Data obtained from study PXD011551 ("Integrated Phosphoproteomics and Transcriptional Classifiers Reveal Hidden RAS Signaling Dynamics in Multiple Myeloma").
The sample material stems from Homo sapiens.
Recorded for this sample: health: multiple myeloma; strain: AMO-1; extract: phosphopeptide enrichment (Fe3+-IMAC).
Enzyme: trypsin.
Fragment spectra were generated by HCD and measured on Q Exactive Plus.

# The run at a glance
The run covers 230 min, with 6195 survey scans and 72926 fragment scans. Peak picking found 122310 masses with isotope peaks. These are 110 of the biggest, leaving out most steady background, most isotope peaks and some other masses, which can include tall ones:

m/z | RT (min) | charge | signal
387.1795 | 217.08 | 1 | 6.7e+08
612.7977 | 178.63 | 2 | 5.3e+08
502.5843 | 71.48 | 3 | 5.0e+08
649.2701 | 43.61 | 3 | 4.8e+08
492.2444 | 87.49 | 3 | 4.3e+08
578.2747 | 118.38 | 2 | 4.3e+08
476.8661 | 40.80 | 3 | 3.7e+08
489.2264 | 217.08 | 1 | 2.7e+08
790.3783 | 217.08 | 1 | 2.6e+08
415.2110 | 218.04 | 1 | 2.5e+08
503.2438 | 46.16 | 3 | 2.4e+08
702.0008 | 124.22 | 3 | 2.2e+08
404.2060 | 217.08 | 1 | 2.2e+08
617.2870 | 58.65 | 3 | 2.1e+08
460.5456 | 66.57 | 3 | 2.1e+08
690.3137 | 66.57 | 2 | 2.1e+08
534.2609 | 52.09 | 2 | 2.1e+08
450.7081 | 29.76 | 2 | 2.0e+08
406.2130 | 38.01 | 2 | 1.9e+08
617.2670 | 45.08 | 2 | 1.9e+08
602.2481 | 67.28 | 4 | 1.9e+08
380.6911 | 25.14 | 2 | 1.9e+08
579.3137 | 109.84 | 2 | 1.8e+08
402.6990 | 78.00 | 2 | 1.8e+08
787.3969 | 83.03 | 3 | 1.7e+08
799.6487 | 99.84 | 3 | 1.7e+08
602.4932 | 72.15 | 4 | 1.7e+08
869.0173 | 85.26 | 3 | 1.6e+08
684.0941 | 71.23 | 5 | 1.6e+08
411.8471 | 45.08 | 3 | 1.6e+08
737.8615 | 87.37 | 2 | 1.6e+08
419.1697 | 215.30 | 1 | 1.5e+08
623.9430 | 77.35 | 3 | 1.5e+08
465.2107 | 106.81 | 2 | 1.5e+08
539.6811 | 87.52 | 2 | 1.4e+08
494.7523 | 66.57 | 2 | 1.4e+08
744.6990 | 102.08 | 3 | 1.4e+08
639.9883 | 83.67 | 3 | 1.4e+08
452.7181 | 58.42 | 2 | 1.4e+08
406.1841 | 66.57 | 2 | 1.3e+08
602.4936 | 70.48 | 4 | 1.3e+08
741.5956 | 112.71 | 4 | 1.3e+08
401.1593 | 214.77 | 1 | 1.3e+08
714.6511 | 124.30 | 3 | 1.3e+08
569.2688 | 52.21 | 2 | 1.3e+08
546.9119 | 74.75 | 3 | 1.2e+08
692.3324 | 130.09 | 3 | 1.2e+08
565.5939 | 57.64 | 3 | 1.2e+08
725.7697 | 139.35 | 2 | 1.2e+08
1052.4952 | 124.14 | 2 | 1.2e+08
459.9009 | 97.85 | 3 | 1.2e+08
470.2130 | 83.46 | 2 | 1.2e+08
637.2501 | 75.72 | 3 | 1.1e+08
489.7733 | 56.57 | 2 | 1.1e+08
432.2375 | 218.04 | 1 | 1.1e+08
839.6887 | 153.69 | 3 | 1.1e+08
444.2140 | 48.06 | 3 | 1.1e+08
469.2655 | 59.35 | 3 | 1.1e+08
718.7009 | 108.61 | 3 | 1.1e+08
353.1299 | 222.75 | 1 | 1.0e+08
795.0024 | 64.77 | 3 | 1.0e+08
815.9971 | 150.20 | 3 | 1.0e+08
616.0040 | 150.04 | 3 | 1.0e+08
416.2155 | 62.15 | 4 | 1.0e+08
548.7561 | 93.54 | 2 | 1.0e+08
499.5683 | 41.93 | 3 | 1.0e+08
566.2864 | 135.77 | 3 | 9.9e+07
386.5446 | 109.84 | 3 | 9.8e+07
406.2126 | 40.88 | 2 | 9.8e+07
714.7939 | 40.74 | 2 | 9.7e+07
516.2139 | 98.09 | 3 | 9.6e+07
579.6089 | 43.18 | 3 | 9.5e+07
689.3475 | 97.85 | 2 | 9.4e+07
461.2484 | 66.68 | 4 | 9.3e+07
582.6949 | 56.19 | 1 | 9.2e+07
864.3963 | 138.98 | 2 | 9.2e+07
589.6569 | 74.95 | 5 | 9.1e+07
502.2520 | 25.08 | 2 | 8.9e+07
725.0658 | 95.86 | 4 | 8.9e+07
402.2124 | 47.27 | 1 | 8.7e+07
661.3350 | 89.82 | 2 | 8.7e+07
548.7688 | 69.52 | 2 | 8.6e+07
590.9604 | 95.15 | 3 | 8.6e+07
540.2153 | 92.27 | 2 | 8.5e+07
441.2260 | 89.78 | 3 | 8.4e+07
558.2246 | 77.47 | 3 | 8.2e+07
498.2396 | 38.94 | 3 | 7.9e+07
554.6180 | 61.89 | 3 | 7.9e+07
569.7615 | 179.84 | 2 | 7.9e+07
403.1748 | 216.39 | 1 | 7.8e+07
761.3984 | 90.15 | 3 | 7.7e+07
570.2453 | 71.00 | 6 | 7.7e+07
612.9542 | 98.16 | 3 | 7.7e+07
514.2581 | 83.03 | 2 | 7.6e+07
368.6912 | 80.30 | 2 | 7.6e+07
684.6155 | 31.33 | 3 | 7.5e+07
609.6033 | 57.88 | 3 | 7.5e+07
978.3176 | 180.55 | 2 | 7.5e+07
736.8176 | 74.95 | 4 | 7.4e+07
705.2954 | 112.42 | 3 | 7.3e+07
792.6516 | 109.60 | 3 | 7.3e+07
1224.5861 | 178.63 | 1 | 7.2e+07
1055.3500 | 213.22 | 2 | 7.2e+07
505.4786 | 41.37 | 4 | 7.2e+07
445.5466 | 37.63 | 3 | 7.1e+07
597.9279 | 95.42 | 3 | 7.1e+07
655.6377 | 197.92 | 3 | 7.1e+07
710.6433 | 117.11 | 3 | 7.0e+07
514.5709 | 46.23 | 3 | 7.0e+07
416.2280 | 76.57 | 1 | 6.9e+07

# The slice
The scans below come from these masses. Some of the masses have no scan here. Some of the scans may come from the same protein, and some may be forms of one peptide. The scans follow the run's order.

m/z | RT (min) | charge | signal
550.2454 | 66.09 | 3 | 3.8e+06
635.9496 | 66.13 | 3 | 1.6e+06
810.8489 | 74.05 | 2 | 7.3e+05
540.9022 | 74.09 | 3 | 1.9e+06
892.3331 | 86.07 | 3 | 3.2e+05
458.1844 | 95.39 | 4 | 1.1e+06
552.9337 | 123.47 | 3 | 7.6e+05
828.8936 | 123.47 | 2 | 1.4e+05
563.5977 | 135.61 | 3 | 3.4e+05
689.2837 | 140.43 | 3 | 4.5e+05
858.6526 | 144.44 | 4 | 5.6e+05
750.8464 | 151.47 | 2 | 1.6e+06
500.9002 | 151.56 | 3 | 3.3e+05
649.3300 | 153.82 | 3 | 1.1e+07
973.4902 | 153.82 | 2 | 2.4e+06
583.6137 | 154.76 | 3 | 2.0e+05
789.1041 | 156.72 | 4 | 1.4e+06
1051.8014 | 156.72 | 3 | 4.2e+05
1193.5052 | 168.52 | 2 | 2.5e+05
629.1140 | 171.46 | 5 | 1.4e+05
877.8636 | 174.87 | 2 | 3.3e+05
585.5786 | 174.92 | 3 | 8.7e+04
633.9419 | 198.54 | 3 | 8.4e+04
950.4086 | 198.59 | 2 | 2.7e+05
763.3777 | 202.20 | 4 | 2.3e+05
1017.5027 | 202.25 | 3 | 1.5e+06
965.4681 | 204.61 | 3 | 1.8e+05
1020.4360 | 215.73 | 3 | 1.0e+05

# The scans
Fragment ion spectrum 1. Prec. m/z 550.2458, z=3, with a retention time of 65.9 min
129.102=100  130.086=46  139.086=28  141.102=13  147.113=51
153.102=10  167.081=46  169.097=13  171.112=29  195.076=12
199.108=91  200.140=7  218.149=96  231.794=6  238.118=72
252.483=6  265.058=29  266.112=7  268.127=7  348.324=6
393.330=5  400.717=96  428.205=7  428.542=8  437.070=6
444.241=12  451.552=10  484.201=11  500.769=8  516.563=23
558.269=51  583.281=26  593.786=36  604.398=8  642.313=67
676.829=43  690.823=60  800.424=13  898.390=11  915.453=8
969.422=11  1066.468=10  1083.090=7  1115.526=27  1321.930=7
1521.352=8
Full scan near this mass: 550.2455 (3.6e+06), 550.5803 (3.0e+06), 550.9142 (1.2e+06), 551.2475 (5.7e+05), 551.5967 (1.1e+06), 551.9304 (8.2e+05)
Match: TPS[+79.9663]PAAEDAREPEAK (confident)
Interpreted peaks:
y1+ 147.11
y2+ 218.15
y4+ 444.24
y7+ 800.42
y7++ 400.72
y8+ 915.45
y10+ 1115.53
y10++ 558.27
y11++ 593.79
y12++ 642.31
y12+++ 428.54
y14+++ 516.56
b2+ 199.11
y1-H2O+ 129.10
y1-NH3+ 130.09
y2-H2O+ 200.14
y13-H3PO4++ 676.83
b3-H3PO4+ 268.13
a2+ 171.11
internal-PA-CO 141.10
internal-PA 169.10
internal-PS[+79.9663] 265.06
internal-PAAED 484.20

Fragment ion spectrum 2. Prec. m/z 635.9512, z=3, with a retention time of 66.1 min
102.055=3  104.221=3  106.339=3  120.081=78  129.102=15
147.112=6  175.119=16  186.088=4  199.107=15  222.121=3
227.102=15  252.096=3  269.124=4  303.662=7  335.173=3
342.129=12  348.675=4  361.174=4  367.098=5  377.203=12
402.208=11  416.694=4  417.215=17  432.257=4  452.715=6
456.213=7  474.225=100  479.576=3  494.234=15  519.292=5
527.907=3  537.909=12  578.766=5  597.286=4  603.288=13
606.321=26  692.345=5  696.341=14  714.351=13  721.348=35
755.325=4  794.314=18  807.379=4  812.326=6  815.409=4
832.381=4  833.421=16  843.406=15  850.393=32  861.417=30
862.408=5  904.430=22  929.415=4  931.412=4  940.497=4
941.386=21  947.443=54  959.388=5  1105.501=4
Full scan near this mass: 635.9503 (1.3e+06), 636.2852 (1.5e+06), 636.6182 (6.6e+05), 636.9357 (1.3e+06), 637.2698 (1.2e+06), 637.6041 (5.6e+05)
Match: ASSRVS[+79.9663]GSFPEDSSKER (likely) or ASSRVSGS[+79.9663]FPEDSSKER (unlikely)
Positional isomers that this scan does not fully resolve.
Interpreted peaks (top candidate):
y1+ 175.12
y3+ 432.26
y4+ 519.29
y5+ 606.32
y5++ 303.66
y6+ 721.35
y6++ 361.17
y7+ 850.39
y8+ 947.44
y8++ 474.23
b4+ 402.21
b8+ 812.33
b9+ 959.39
y7-H2O+ 832.38
y7-H2O++ 416.69
y8-H2O+ 929.42
b8-H3PO4+ 714.35
b8-H2O+ 794.31
b9-H3PO4+ 861.42
b9-H2O+ 941.39
precursor-H3PO4+++ 603.29
internal-PE-CO 199.11
internal-PE 227.10
internal-PED 342.13
E immonium 102.06
F immonium 120.08

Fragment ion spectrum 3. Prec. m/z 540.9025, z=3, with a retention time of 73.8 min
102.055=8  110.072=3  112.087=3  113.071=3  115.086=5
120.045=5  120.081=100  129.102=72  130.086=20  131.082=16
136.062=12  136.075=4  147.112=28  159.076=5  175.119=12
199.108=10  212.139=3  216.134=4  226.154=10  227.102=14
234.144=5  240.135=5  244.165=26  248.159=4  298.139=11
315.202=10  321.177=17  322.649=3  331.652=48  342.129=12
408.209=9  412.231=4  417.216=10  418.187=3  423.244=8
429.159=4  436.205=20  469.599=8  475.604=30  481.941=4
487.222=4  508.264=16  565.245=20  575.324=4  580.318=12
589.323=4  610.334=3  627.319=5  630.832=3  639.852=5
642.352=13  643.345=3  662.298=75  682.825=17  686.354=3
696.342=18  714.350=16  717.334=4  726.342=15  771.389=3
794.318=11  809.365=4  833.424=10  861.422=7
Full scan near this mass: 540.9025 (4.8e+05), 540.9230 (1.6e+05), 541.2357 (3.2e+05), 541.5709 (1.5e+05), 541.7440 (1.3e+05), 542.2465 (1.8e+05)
Match: ASSRVS[+79.9663]GSFPEDSSK (likely) or ASS[+79.9663]RVSGSFPEDSSK (unlikely)
Positional isomers that this scan does not fully resolve.
Interpreted peaks (top candidate):
y1+ 147.11
y2+ 234.14
y3+ 321.18
y4+ 436.21
y5+ 565.25
y6+ 662.30
y6++ 331.65
y7+ 809.37
b2+ 159.08
y1-H2O+ 129.10
y1-NH3+ 130.09
y2-H2O+ 216.13
y6-H2O++ 322.65
y13-H3PO4++ 682.83
y14-H3PO4++ 726.34
b7-H3PO4+ 627.32
b8-H3PO4+ 714.35
b8-H2O+ 794.32
b9-H3PO4+ 861.42
a2+ 131.08
internal-PE-CO 199.11
internal-PE 227.10
internal-PED 342.13
internal-PEDS 429.16
E immonium 102.06
R-NH3 immonium 112.09
F immonium 120.08

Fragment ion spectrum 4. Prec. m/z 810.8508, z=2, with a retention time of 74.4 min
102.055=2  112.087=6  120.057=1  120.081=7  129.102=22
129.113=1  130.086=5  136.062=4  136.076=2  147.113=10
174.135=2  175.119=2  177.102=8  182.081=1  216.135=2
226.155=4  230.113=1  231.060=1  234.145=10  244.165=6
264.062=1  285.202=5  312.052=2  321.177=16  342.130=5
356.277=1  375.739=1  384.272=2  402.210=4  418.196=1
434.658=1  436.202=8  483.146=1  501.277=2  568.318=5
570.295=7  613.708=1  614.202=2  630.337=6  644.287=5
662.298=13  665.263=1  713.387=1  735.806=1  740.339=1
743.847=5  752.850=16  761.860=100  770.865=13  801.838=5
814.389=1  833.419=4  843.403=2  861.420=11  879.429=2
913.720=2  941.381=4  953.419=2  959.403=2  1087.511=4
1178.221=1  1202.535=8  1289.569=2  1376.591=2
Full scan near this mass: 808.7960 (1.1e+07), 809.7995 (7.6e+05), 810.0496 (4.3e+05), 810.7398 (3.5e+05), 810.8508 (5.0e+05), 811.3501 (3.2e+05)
Match: ASSRVS[+79.9663]GSFPEDSSK (confident)
Interpreted peaks:
y1+ 147.11
y2+ 234.15
y3+ 321.18
y4+ 436.20
y6+ 662.30
y9+ 953.42
b4+ 402.21
b5+ 501.28
b9+ 959.40
y1-H2O+ 129.10
y1-NH3+ 130.09
y2-H2O+ 216.14
y4-H2O+ 418.20
y6-H2O+ 644.29
b6-H3PO4+ 570.30
b9-H3PO4+ 861.42
b9-H2O+ 941.38
b11-H3PO4+ 1087.51
b12-H3PO4+ 1202.54
b13-H3PO4+ 1289.57
precursor-H3PO4++ 761.86
precursor-H2O++ 801.84
internal-PED 342.13
E immonium 102.06
R-NH3 immonium 112.09
F immonium 120.08
R immonium 129.11

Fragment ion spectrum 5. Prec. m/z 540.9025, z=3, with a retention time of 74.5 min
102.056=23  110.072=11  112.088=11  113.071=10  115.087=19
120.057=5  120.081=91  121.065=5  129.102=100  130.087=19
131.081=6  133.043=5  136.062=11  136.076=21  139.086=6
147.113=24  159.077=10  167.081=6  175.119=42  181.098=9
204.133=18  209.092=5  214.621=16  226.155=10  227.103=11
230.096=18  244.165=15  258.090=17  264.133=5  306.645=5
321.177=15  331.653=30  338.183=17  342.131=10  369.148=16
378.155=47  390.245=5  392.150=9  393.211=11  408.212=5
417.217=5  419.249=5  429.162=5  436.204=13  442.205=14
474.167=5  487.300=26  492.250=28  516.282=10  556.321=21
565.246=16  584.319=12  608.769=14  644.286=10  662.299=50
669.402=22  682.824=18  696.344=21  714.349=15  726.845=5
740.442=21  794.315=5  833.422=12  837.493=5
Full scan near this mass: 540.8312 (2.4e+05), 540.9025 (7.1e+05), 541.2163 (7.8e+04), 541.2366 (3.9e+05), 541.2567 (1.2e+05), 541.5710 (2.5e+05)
The same neutral mass as scan 4, at another charge and at about the same time. Shared peaks include scan 4's y1+, y3+, y4+ and y6+.
Match: ASSRVS[+79.9663]GSFPEDSSK (possible) or ASS[+79.9663]RVSGSFPEDSSK (unlikely) or ASSRVSGS[+79.9663]FPEDSSK (unlikely)
Positional isomers that this scan does not fully resolve.
Interpreted peaks (top candidate):
y1+ 147.11
y3+ 321.18
y4+ 436.20
y5+ 565.25
y6+ 662.30
y6++ 331.65
b2+ 159.08
y1-H2O+ 129.10
y1-NH3+ 130.09
y6-H2O+ 644.29
y13-H3PO4++ 682.82
b8-H3PO4+ 714.35
b8-H2O+ 794.32
a2+ 131.08
internal-PED 342.13
internal-PEDS 429.16
E immonium 102.06
R-NH3 immonium 112.09
F immonium 120.08

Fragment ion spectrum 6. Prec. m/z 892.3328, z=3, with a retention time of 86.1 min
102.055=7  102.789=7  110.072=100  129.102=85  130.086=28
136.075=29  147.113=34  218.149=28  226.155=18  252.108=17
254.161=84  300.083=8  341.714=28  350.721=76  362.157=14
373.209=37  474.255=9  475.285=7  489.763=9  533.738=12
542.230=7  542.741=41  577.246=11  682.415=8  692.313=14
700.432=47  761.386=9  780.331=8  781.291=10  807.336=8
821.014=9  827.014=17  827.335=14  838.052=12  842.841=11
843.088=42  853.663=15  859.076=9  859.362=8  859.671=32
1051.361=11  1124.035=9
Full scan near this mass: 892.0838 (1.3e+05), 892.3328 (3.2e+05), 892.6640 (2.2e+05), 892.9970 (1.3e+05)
Match: RPS[+79.9663]TAVDEEDEDS[+79.9663]PSEC[+57.0215]HTPEK (possible) or RPST[+79.9663]AVDEEDEDS[+79.9663]PSEC[+57.0215]HTPEK (unlikely) or RPS[+79.9663]TAVDEEDEDSPS[+79.9663]EC[+57.0215]HTPEK (unlikely)
Positional isomers that this scan does not fully resolve.
Interpreted peaks (top candidate):
y1+ 147.11
y3+ 373.21
y4+ 474.26
y9++ 542.74
b2+ 254.16
b6+ 692.31
b7+ 807.34
y1-H2O+ 129.10
y1-NH3+ 130.09
y9-H2O++ 533.74
y10-H3PO4++ 577.25
precursor-H3PO4+++ 859.67
E immonium 102.06
H immonium 110.07

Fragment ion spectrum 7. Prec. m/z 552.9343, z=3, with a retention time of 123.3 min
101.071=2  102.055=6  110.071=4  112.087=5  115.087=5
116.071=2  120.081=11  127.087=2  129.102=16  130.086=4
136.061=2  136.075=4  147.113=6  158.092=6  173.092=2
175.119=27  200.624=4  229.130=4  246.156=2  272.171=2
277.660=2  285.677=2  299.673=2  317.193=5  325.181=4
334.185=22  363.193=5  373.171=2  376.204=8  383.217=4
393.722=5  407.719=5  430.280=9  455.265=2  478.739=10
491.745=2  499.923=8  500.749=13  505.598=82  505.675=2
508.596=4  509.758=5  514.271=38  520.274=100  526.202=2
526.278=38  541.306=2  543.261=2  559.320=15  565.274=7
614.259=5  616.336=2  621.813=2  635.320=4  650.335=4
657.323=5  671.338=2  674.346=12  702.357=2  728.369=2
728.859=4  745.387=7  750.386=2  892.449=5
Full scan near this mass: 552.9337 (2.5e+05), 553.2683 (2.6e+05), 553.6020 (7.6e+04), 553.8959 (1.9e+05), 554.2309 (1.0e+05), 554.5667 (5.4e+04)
Match: RSRPTS[+79.9663]FADELAAR (probable) or RSRPT[+79.9663]SFADELAAR (unlikely)
Positional isomers that this scan does not fully resolve.
Interpreted peaks (top candidate):
y1+ 175.12
y2+ 246.16
y3+ 317.19
y4+ 430.28
y5+ 559.32
y6+ 674.35
y7+ 745.39
y8+ 892.45
b3++ 200.62
b5++ 299.67
b10++ 614.26
y1-NH3+ 158.09
y2-NH3+ 229.13
y5-H2O+ 541.31
y6-NH3+ 657.32
b3-NH3+ 383.22
b6-H3PO4++ 334.19
b7-H3PO4++ 407.72
b9-H3PO4++ 500.75
b10-H3PO4++ 565.27
b11-H3PO4++ 621.81
precursor-H3PO4+++ 520.27
E immonium 102.06
R-NH3 immonium 112.09
F immonium 120.08

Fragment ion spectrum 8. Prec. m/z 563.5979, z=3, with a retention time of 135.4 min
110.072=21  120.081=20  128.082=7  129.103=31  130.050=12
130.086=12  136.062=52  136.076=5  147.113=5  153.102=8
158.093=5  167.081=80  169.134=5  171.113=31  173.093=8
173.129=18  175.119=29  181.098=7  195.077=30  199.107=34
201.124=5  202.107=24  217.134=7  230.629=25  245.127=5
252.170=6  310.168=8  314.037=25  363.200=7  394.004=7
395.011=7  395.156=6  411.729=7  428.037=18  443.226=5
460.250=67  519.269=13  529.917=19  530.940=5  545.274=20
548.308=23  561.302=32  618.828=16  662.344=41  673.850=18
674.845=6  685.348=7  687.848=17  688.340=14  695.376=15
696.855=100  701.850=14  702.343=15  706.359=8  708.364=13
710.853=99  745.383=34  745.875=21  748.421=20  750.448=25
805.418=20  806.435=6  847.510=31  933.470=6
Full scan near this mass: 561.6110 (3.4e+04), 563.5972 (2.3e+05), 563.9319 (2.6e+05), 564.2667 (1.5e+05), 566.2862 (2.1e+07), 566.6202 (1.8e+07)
Match: TPS[+79.9663]SFRQPFTPTSR (probable)
Interpreted peaks:
y1+ 175.12
y3+ 363.20
y4+ 460.25
y4++ 230.63
y5+ 561.30
y6+ 708.36
y7+ 805.42
y8+ 933.47
y10++ 618.83
y11++ 662.34
y13+++ 529.92
b2+ 199.11
y1-NH3+ 158.09
y2-NH3+ 245.13
y4-NH3+ 443.23
y12-H3PO4++ 696.86
y13-H3PO4++ 745.38
b2-H2O+ 181.10
a2+ 171.11
precursor-H3PO4+++ 530.94
internal-SFRQ 519.27
F immonium 120.08

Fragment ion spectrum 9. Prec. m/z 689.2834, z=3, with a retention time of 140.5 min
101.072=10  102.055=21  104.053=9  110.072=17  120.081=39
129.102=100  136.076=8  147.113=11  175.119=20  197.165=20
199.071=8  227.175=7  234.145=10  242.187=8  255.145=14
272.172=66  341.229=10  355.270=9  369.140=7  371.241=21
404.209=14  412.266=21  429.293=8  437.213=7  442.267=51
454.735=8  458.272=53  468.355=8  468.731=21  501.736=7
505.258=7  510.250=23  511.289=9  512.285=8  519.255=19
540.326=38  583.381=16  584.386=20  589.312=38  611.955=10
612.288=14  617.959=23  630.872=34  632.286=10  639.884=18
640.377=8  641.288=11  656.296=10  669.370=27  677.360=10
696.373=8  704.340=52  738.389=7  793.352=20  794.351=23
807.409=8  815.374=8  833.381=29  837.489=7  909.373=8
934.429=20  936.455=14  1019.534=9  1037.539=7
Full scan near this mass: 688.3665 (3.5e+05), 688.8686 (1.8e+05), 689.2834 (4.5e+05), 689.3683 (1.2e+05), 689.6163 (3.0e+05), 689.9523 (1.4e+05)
Match: RLAAQES[+79.9663]S[+79.9663]ETEDMSVPR (confident)
Interpreted peaks:
y1+ 175.12
y2+ 272.17
y3+ 371.24
y4+ 458.27
y5+ 589.31
y6+ 704.34
y7+ 833.38
y8+ 934.43
b3+ 341.23
b4+ 412.27
b5+ 540.33
b6+ 669.37
y2-NH3+ 255.15
y7-H2O+ 815.37
b7-H3PO4+ 738.39
Q immonium 101.07
E immonium 102.06
M immonium 104.05

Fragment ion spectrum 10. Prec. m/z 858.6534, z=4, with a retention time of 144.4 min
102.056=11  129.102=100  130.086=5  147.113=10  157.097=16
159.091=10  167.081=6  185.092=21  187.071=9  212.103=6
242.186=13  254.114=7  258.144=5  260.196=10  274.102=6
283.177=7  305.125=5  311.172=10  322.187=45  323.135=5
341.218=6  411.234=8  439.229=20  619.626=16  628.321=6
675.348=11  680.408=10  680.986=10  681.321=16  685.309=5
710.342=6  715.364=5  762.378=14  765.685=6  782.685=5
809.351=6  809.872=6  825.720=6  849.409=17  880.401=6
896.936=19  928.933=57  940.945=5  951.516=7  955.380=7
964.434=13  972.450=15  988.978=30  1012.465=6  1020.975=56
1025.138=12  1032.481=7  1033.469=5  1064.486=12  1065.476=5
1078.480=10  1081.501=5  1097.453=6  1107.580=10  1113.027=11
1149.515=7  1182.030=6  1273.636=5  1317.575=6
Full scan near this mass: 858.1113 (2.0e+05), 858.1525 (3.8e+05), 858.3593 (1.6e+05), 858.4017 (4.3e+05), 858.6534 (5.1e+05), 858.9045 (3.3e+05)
Match: LKPGGVGAPSSSS[+79.9663]PSPSPSARPGPPPSEEAM[+15.9949]DFR isolated at M+2 (possible) or LKPGGVGAPSSS[+79.9663]SPSPSPSARPGPPPSEEAM[+15.9949]DFR isolated at M+2 (unlikely) or LKPGGVGAPS[+79.9663]SSSPSPSPSARPGPPPSEEAM[+15.9949]DFR isolated at M+2 (unlikely) or LKPGGVGAPSS[+79.9663]SSPSPSPSARPGPPPSEEAM[+15.9949]DFR isolated at M+2 (unlikely)
Positional isomers that this scan does not fully resolve.
Interpreted peaks (top candidate):
y2+ 322.19
y9+ 1097.45
y16++ 880.40
y17++ 928.93
y17+++ 619.63
y18++ 972.45
y19++ 1020.98
y19+++ 680.99
y20++ 1064.49
y21++ 1113.03
b2+ 242.19
b8+ 680.41
y17-CH4SO++ 896.94
y19-CH4SO++ 988.98
y19-NH3++ 1012.47
b13-H3PO4+ 1107.58
internal-PGG 212.10
internal-KPG 283.18
internal-PGGV 311.17
internal-PGGVGA 439.23
E immonium 102.06
y19+++ M+1 681.32

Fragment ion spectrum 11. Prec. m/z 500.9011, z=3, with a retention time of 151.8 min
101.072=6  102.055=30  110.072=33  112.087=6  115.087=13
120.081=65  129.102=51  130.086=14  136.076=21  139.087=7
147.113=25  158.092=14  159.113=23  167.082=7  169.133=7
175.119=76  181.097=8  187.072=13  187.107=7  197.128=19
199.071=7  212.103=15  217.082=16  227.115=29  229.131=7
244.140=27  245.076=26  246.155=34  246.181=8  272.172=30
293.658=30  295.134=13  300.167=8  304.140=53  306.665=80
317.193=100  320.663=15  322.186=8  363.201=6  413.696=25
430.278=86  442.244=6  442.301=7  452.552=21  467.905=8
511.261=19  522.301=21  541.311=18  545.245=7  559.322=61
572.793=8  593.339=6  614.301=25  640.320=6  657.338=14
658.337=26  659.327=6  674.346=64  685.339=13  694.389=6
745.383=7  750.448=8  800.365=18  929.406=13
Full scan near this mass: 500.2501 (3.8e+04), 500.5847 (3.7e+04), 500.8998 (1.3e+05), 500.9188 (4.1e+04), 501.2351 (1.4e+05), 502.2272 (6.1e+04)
Against scan 7, the neutral mass is about 156.10 Da lighter. Recurring here: that scan's y1+, y2+, y3+, y4+, y5+, y6+ and y7+.
Match: SRPTS[+79.9663]FADELAAR (probable)
Interpreted peaks:
y1+ 175.12
y2+ 246.16
y3+ 317.19
y4+ 430.28
y5+ 559.32
y6+ 674.35
y7+ 745.38
b2+ 244.14
b4+ 442.24
y1-NH3+ 158.09
y2-NH3+ 229.13
y3-NH3+ 300.17
y5-H2O+ 541.31
b2-NH3+ 227.12
b5-H3PO4+ 511.26
b6-H3PO4+ 658.34
internal-AD 187.07
internal-DE-CO 217.08
internal-DE 245.08
E immonium 102.06
R-NH3 immonium 112.09
F immonium 120.08

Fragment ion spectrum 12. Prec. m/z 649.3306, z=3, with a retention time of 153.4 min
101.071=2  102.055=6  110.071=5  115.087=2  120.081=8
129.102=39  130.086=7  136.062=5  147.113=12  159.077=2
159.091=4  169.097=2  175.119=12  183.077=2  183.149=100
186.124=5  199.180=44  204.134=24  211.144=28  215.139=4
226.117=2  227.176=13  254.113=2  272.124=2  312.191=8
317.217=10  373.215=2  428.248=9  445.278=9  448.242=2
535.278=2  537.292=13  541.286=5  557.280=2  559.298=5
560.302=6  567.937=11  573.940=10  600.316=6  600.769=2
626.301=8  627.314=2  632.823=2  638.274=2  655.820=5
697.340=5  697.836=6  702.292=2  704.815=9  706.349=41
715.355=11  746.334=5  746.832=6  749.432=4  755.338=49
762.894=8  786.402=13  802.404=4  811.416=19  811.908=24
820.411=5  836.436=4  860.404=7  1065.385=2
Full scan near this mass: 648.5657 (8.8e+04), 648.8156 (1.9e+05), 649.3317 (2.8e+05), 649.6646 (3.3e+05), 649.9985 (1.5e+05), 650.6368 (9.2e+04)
Match: LIPITGGNARS[+79.9663]PEDQLGK (confident)
Interpreted peaks:
y1+ 147.11
y2+ 204.13
y3+ 317.22
y4+ 445.28
y5+ 560.30
y7+ 786.40
y13++ 704.82
y14++ 755.34
y16++ 860.40
y16+++ 573.94
b2+ 227.18
y1-H2O+ 129.10
y1-NH3+ 130.09
y2-H2O+ 186.12
y4-NH3+ 428.25
y12-H3PO4++ 627.31
y13-H3PO4++ 655.82
y14-H3PO4++ 706.35
y14-H2O++ 746.33
y14-NH3++ 746.83
y15-H3PO4++ 762.89
y16-H3PO4++ 811.42
a2+ 199.18
internal-TG 159.08
internal-IP-CO 183.15
internal-IP 211.14
internal-IT 215.14
internal-PIT 312.19
Q immonium 101.07
E immonium 102.06

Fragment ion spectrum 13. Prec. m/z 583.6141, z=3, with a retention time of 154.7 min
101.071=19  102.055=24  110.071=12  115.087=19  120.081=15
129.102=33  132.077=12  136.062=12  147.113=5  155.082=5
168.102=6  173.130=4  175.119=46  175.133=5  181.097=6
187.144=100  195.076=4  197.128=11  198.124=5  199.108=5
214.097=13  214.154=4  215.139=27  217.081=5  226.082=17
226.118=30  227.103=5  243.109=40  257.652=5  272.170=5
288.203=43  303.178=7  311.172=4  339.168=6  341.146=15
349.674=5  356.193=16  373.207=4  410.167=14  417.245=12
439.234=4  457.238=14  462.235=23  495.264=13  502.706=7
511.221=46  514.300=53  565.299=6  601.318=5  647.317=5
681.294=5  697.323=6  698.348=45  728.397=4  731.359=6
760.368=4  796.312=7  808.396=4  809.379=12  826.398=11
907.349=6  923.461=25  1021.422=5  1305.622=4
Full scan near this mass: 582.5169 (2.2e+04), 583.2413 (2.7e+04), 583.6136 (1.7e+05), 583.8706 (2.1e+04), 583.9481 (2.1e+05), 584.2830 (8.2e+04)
Match: TLNQLGTPQDS[+79.9663]PELR (confident)
Interpreted peaks:
y1+ 175.12
y2+ 288.20
y3+ 417.25
y4+ 514.30
y4++ 257.65
y5+ 681.29
y5++ 341.15
y6+ 796.31
y8+ 1021.42
y8++ 511.22
b2+ 215.14
b4+ 457.24
b7+ 728.40
y6-H3PO4+ 698.35
y6-H3PO4++ 349.67
y7-H3PO4+ 826.40
y7-NH3+ 907.35
y8-H3PO4+ 923.46
y8-H3PO4++ 462.24
y8-NH3++ 502.71
b2-H2O+ 197.13
b3-H2O+ 311.17
b4-H2O+ 439.23
a2+ 187.14
internal-TP-H2O 181.10
internal-PQ-CO 198.12
internal-TP 199.11
internal-PQ 226.12
internal-PE 227.10
internal-NQ 243.11
internal-LNQ 356.19
Q immonium 101.07
E immonium 102.06

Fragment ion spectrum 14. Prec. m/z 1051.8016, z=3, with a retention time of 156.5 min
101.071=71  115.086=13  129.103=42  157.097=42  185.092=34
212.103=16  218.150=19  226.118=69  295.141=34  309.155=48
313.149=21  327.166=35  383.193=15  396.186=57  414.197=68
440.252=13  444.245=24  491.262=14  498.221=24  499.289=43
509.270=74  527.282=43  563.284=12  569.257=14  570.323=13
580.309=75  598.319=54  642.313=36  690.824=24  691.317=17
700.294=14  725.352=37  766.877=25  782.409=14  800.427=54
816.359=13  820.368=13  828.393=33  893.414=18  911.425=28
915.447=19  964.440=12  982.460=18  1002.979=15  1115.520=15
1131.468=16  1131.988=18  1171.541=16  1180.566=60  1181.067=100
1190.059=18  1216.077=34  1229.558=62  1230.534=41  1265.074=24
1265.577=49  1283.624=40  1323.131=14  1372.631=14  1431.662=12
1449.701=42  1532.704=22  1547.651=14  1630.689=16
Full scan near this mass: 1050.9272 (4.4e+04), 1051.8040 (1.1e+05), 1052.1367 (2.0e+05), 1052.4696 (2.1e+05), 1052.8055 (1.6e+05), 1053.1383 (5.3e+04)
Compared with scan 1, this peptide measures about 1504.67 Da heavier. The peaks in common include scan 1's y2+, y4+, y7+, y8+, y10+ and y12++.
Match: SPQTLAPVGEDAMKT[+79.9663]PS[+79.9663]PAAEDAREPEAK (probable)
Interpreted peaks:
y2+ 218.15
y4+ 444.25
y7+ 800.43
y8+ 915.45
y10+ 1115.52
y12+ 1283.62
y12++ 642.31
y14+ 1547.65
b2+ 185.09
b3+ 313.15
b4+ 414.20
b5+ 527.28
b6+ 598.32
y1-H2O+ 129.10
y7-H2O+ 782.41
y14-H3PO4+ 1449.70
y14-H3PO4++ 725.35
y15-H3PO4+ 1630.69
y23-H3PO4++ 1229.56
y24-H3PO4++ 1265.07
b3-H2O+ 295.14
b4-H2O+ 396.19
b5-H2O+ 509.27
b6-H2O+ 580.31
a2+ 157.10
a5+ 499.29
a6+ 570.32
internal-PQ 226.12
internal-PQT-H2O 309.16
internal-PQT 327.17
internal-PVGE 383.19
internal-PQTL 440.25
internal-PVGED 498.22
internal-PVGEDA 569.26
Q immonium 101.07
y24-H3PO4++ M+1 1265.58

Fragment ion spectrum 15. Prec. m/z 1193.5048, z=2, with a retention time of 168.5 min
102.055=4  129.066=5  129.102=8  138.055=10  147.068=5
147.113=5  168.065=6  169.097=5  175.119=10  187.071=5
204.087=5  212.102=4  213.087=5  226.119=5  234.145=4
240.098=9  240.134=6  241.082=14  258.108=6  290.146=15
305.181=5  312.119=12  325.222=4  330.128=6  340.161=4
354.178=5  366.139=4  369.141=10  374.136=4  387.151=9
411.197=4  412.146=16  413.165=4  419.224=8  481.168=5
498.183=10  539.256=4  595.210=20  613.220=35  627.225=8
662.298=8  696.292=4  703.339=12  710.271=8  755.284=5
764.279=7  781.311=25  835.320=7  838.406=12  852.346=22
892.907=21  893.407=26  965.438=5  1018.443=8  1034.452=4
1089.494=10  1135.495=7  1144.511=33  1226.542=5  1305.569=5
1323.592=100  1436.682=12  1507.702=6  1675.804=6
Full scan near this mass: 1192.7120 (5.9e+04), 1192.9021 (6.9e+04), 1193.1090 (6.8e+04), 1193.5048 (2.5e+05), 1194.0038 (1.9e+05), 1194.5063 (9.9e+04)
Match: [+42.0106]-S[+79.9663]QGDSNPAAIPHAAEDIQGDDR (likely) or [+42.0106]-SQGDS[+79.9663]NPAAIPHAAEDIQGDDR (unlikely)
Positional isomers that this scan does not fully resolve.
Interpreted peaks (top candidate):
y1+ 175.12
y2+ 290.15
y6+ 703.34
y9+ 1018.44
y11+ 1226.54
y12+ 1323.59
y12++ 662.30
y13+ 1436.68
y14+ 1507.70
y16+ 1675.80
y16++ 838.41
b2-H3PO4+ 240.10
b4-H3PO4+ 412.15
b6-H3PO4+ 613.22
b7-H3PO4+ 710.27
b8-H3PO4+ 781.31
b9-H3PO4+ 852.35
b10-H3PO4+ 965.44
precursor-H3PO4++ 1144.51
internal-PA 169.10
internal-NP 212.10
internal-PAA 240.13
internal-NPAA 354.18
internal-AAED 387.15
E immonium 102.06

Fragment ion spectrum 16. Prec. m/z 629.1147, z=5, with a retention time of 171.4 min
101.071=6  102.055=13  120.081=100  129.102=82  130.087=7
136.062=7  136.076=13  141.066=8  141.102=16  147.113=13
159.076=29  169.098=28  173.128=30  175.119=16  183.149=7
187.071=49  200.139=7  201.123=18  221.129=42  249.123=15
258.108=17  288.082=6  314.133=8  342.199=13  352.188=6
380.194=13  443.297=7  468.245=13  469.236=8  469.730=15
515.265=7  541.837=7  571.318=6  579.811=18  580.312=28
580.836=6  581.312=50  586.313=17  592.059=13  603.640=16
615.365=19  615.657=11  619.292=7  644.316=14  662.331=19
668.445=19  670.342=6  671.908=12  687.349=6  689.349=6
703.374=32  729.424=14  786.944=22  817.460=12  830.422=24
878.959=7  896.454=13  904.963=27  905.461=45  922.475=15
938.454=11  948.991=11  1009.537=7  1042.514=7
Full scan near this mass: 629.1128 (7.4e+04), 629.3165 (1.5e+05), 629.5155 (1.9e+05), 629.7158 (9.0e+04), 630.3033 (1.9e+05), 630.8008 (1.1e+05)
Match: AKSPMFPALGEAS[+79.9663]SDDDLFQSAKPKPAKK (possible) or AKSPMFPALGEASS[+79.9663]DDDLFQSAKPKPAKK (possible)
Positional isomers that this scan does not fully resolve.
Interpreted peaks (top candidate):
y1+ 147.11
y4+ 443.30
y6+ 668.45
y10++ 541.84
y11++ 615.37
y12++ 671.91
y13++ 729.42
y14++ 786.94
b2+ 200.14
b5+ 515.27
b6+ 662.33
b7++ 380.19
b8+ 830.42
y1-H2O+ 129.10
y1-NH3+ 130.09
y16-H2O++ 878.96
y17-H3PO4++ 922.48
b6-H2O+ 644.32
internal-GEA 258.11
internal-PALGE 468.25
Q immonium 101.07
E immonium 102.06
F immonium 120.08

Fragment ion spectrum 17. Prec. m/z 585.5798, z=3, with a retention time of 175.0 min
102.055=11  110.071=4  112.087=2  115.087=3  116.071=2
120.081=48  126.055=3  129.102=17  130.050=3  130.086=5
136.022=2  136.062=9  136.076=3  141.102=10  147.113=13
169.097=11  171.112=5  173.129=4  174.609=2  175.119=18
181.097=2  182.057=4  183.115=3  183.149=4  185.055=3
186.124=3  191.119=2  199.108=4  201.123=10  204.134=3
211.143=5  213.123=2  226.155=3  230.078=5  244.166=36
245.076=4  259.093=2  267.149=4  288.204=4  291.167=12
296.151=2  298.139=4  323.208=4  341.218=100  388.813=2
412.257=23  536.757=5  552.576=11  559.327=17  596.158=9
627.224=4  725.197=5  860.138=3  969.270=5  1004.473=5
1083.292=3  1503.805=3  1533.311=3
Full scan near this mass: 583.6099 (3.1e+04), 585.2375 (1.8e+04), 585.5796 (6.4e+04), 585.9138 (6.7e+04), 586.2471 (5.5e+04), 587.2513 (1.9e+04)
Match: TPS[+79.9663]DDEEDNLFAPPK (probable) or T[+79.9663]PSDDEEDNLFAPPK (unlikely)
Positional isomers that this scan does not fully resolve.
Interpreted peaks (top candidate):
y1+ 147.11
y2+ 244.17
y3+ 341.22
y3++ 171.11
y4+ 412.26
y5+ 559.33
b2+ 199.11
b5+ 596.16
b6+ 725.20
b8+ 969.27
y1-H2O+ 129.10
y1-NH3+ 130.09
y2-H2O+ 226.16
y3-H2O+ 323.21
b2-H2O+ 181.10
b6-H3PO4+ 627.22
internal-AP-CO 141.10
internal-AP 169.10
internal-DN 230.08
internal-DE 245.08
internal-EE 259.09
E immonium 102.06
F immonium 120.08

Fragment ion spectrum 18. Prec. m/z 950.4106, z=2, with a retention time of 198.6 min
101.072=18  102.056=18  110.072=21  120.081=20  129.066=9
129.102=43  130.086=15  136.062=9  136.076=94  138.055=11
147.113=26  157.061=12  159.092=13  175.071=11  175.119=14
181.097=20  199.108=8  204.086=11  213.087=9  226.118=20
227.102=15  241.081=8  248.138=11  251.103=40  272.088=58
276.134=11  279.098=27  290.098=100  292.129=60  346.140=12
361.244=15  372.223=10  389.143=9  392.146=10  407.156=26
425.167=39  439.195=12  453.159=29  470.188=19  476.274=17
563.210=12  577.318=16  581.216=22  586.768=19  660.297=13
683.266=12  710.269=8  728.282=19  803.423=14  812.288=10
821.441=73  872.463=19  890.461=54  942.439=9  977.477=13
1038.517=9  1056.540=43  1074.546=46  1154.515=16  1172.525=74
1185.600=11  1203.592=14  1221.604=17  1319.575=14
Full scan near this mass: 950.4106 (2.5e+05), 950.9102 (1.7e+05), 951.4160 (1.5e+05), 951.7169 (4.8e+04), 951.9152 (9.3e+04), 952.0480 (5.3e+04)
Match: SSDYQFPSS[+79.9663]PFTDTLK (probable)
Interpreted peaks:
y1+ 147.11
y3+ 361.24
y4+ 476.27
y5+ 577.32
y7+ 821.44
y10+ 1172.53
y10++ 586.77
y11+ 1319.58
y11++ 660.30
b2+ 175.07
b3+ 290.10
b4+ 453.16
b5+ 581.22
b6+ 728.28
y1-H2O+ 129.10
y1-NH3+ 130.09
y7-H2O+ 803.42
y8-H3PO4+ 890.46
y9-H3PO4+ 977.48
y10-H3PO4+ 1074.55
y10-H2O+ 1154.52
y11-H3PO4+ 1221.60
b2-H2O+ 157.06
b3-H2O+ 272.09
b5-H2O+ 563.21
b6-H2O+ 710.27
a4+ 425.17
internal-QF-CO 248.14
internal-DY-CO 251.10
internal-QF 276.13
internal-DY 279.10
internal-YQ 292.13
internal-DYQ 407.16
internal-YQF 439.20
Q immonium 101.07
F immonium 120.08
Y immonium 136.08

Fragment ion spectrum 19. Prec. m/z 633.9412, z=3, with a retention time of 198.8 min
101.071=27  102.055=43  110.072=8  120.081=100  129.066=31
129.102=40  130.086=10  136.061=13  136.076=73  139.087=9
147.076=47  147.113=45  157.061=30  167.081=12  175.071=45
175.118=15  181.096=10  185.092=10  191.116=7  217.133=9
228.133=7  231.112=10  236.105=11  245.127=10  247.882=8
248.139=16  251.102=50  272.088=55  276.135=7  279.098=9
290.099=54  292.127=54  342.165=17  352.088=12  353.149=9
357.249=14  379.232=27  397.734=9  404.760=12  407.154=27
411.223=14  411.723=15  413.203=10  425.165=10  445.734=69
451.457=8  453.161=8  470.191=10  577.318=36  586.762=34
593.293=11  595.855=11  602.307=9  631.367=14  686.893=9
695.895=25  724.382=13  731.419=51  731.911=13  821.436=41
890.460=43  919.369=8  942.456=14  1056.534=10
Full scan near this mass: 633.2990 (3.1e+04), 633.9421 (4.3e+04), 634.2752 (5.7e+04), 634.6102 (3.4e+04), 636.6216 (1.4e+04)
The same neutral mass as scan 18, at another charge and at about the same time. Shared peaks include scan 18's b2+, b3+, b4+, y1+, y5+, y7+ and y10++.
Match: SSDYQFPSS[+79.9663]PFTDTLK (probable)
Interpreted peaks:
y1+ 147.11
y5+ 577.32
y6+ 724.38
y7+ 821.44
y7++ 411.22
y10++ 586.76
b2+ 175.07
b3+ 290.10
b4+ 453.16
y1-H2O+ 129.10
y1-NH3+ 130.09
y8-H3PO4+ 890.46
y8-H3PO4++ 445.73
b2-H2O+ 157.06
b3-H2O+ 272.09
a2+ 147.08
a4+ 425.17
internal-PS-H2O 167.08
internal-PS 185.09
internal-FP-CO 217.13
internal-FP 245.13
internal-QF-CO 248.14
internal-DY-CO 251.10
internal-QF 276.14
internal-DY 279.10
internal-YQ 292.13
internal-PSS[+79.9663] 352.09
internal-DYQ 407.15
Q immonium 101.07
F immonium 120.08
Y immonium 136.08
y7++ M+1 411.72

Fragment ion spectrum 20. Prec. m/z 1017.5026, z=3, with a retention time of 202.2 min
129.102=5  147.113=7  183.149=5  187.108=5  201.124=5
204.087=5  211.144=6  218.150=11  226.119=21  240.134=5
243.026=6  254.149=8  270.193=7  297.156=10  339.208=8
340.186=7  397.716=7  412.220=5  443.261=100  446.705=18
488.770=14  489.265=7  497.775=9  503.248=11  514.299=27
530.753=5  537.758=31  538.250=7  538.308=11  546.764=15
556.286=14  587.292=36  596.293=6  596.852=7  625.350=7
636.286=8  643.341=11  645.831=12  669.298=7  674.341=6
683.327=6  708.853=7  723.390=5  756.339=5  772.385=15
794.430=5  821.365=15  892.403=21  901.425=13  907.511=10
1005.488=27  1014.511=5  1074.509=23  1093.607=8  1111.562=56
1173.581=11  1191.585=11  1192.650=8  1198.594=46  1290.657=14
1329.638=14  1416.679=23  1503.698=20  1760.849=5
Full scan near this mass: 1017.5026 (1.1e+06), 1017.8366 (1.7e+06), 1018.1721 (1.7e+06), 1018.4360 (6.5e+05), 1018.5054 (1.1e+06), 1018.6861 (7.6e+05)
Match: RLS[+79.9663]AQGQAISVVGSLSSMSPLEEEAPQAK (confident)
Interpreted peaks:
y1+ 147.11
y2+ 218.15
y4+ 443.26
y5+ 514.30
y6+ 643.34
y7+ 772.39
y8+ 901.43
y9+ 1014.51
y10+ 1111.56
y10++ 556.29
y11+ 1198.59
y12+ 1329.64
y13+ 1416.68
y14+ 1503.70
y17+ 1760.85
b2+ 270.19
b5+ 636.29
b7+ 821.37
b8+ 892.40
b8++ 446.71
b9+ 1005.49
b9++ 503.25
b10++ 546.76
b11+ 1191.59
b11++ 596.29
b12+ 1290.66
b12++ 645.83
b13++ 674.34
y1-H2O+ 129.10
y2-NH3+ 201.12
b5-H3PO4+ 538.31
b7-H3PO4+ 723.39
b8-H3PO4+ 794.43
b8-H3PO4++ 397.72
b9-H3PO4+ 907.51
b10-H2O+ 1074.51
b10-H3PO4++ 497.78
b10-H2O++ 537.76
b10-NH3++ 538.25
b11-H3PO4+ 1093.61
b11-H2O+ 1173.58
b11-H2O++ 587.29
b13-H3PO4++ 625.35
b14-H2O++ 708.85
internal-PL-CO 183.15
internal-SV 187.11
internal-PL 211.14
internal-PQ 226.12
internal-APQ 297.16
internal-PLE 340.19

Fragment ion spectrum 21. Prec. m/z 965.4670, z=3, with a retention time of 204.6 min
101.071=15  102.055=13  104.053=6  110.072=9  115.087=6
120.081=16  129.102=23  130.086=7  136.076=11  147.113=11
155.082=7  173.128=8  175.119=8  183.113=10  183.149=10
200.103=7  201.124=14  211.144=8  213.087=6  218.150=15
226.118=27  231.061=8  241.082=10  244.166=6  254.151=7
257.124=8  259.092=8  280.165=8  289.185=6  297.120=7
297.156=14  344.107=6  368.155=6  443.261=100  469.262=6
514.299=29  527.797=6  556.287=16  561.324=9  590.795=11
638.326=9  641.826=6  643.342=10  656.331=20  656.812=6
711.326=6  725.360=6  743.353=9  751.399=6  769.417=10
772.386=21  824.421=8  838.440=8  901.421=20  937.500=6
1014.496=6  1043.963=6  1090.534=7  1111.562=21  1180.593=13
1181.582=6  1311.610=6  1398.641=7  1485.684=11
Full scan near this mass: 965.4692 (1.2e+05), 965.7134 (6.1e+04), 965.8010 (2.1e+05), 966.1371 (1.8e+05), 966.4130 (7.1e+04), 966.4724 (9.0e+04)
Against scan 20, the neutral mass is about 156.11 Da lighter. Recurring here: scan 20's y4+, y5+, y6+, y7+, y8+, y9+, y10+ and y10++.
Match: LSAQGQAISVVGSLSSMS[+79.9663]PLEEEAPQAK (confident)
Interpreted peaks:
y1+ 147.11
y2+ 218.15
y4+ 443.26
y5+ 514.30
y6+ 643.34
y7+ 772.39
y8+ 901.42
y9+ 1014.50
y10+ 1111.56
y10++ 556.29
b2+ 201.12
b7+ 656.33
b8+ 769.42
y1-H2O+ 129.10
y1-NH3+ 130.09
y11-H3PO4+ 1180.59
y11-H3PO4++ 590.80
y12-H3PO4+ 1311.61
y13-H3PO4+ 1398.64
y14-H3PO4+ 1485.68
y14-H3PO4++ 743.35
b2-H2O+ 183.11
b3-H2O+ 254.15
b7-H2O+ 638.33
b8-H2O+ 751.40
b9-H2O+ 838.44
b10-H2O+ 937.50
a2+ 173.13
a3+ 244.17
internal-PL-CO 183.15
internal-AQ 200.10
internal-PL 211.14
internal-PQ 226.12
internal-EE-H2O 241.08
internal-AQG 257.12
internal-EE 259.09
internal-APQ 297.16
Q immonium 101.07
E immonium 102.06
M immonium 104.05

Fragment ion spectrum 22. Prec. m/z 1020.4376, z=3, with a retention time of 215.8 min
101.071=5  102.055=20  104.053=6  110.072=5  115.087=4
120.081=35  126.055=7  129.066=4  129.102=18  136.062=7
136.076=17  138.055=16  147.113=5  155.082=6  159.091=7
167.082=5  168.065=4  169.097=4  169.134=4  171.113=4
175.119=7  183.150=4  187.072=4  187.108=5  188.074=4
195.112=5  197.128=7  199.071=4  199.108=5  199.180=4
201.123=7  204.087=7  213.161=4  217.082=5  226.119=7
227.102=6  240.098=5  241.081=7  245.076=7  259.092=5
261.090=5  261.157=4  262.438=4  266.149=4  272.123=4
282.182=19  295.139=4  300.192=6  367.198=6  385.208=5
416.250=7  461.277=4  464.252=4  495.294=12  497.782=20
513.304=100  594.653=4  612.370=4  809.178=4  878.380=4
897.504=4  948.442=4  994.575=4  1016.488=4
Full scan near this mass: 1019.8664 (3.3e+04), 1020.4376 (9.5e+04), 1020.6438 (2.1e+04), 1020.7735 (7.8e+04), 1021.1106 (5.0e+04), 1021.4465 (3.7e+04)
Match: VSLLFEDDVDS[+79.9663]GGS[+79.9663]LFGS[+79.9663]PPTSVPPATK (possible)
Interpreted peaks:
y1+ 147.11
y4+ 416.25
y5+ 513.30
y6+ 612.37
y9+ 897.50
y10++ 497.78
b2+ 187.11
b3+ 300.19
y1-H2O+ 129.10
y5-H2O+ 495.29
b2-H2O+ 169.10
b3-H2O+ 282.18
internal-VP-CO 169.13
internal-PT-CO 171.11
internal-PP 195.11
internal-VP 197.13
internal-PT 199.11
internal-SL 201.12
internal-ED-CO 217.08
internal-ED 245.08
internal-LF 261.16
internal-PPA 266.15
internal-PPAT 367.20
internal-PTSV 385.21
internal-SLLF 461.28
E immonium 102.06
F immonium 120.08

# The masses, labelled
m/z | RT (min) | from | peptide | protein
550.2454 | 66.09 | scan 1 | TPS[+79.9663]PAAEDAREPEAK | SYMPK
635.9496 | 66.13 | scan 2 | ASSRVS[+79.9663]GSFPEDSSKER (site uncertain) | STX7
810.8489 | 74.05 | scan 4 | ASSRVS[+79.9663]GSFPEDSSK | STX7
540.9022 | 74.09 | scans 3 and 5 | ASSRVS[+79.9663]GSFPEDSSK (site uncertain) | STX7
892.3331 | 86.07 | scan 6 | RPS[+79.9663]TAVDEEDEDS[+79.9663]PSEC[+57.0215]HTPEK (site uncertain) | AREL1
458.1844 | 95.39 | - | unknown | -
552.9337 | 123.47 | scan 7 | RSRPTS[+79.9663]FADELAAR (site uncertain) | WASHC2A (or a close relative)
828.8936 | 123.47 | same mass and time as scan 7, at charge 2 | RSRPTS[+79.9663]FADELAAR (site uncertain) | WASHC2A (or a close relative)
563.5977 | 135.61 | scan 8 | TPS[+79.9663]SFRQPFTPTSR | NUP107
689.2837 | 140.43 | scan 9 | RLAAQES[+79.9663]S[+79.9663]ETEDMSVPR | WASHC2A
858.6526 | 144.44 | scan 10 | LKPGGVGAPSSSS[+79.9663]PSPSPSARPGPPPSEEAM[+15.9949]DFR isolated at M+2 (site uncertain) | SYMPK
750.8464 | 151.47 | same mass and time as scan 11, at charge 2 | SRPTS[+79.9663]FADELAAR | WASHC2A (or a close relative)
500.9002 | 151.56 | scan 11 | SRPTS[+79.9663]FADELAAR | WASHC2A (or a close relative)
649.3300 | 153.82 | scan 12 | LIPITGGNARS[+79.9663]PEDQLGK | TASOR
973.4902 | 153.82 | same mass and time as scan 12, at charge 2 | LIPITGGNARS[+79.9663]PEDQLGK | TASOR
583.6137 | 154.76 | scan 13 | TLNQLGTPQDS[+79.9663]PELR | STX7
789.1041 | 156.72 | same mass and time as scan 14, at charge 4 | SPQTLAPVGEDAMKT[+79.9663]PS[+79.9663]PAAEDAREPEAK | SYMPK
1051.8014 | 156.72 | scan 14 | SPQTLAPVGEDAMKT[+79.9663]PS[+79.9663]PAAEDAREPEAK | SYMPK
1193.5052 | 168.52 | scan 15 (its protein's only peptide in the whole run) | [+42.0106]-S[+79.9663]QGDSNPAAIPHAAEDIQGDDR (site uncertain) | PAFAH1B2 (rests on one peptide)
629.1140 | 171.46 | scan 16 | AKSPMFPALGEAS[+79.9663]SDDDLFQSAKPKPAKK (site uncertain) | WASHC2A (or a close relative)
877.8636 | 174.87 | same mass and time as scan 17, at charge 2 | TPS[+79.9663]DDEEDNLFAPPK (site uncertain) | WASHC2A (or a close relative)
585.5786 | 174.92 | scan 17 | TPS[+79.9663]DDEEDNLFAPPK (site uncertain) | WASHC2A (or a close relative)
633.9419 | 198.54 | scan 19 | SSDYQFPSS[+79.9663]PFTDTLK | TASOR
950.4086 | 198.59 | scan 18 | SSDYQFPSS[+79.9663]PFTDTLK | TASOR
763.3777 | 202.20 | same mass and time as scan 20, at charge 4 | RLS[+79.9663]AQGQAISVVGSLSSMSPLEEEAPQAK | SYMPK
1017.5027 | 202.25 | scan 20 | RLS[+79.9663]AQGQAISVVGSLSSMSPLEEEAPQAK | SYMPK
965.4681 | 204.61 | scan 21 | LSAQGQAISVVGSLSSMS[+79.9663]PLEEEAPQAK | SYMPK
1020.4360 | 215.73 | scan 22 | VSLLFEDDVDS[+79.9663]GGS[+79.9663]LFGS[+79.9663]PPTSVPPATK (uncertain) | WASHC2A (or a close relative), if the peptide is right

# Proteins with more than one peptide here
- Scans 1, 10, 14, 20 and 21: 5 peptides of Symplekin (SYMPK, Q92797). These scans cover residues 492-520, 1159-1192 and 1243-1271 of its 1274 residues.
- Scans 2, 3, 4, 5 and 13: 3 peptides of Syntaxin-7 (STX7, O15400). These scans cover residues 35-49 and 124-140 of its 261 residues.
- Scans 7, 9, 11, 16 and 17: 5 peptides of WASH complex subunit 2A (WASHC2A, Q641Q2). These scans cover residues 283-296, 331-345, 1047-1063 and 1167-1195 of its 1341 residues. 4 of the peptides could also come from a close relative. Scan 22 may belong here too.
- Scans 12, 18 and 19: 2 peptides of Protein TASOR (TASOR, Q9UK61). These scans cover residues 917-934 and 971-986 of its 1670 residues.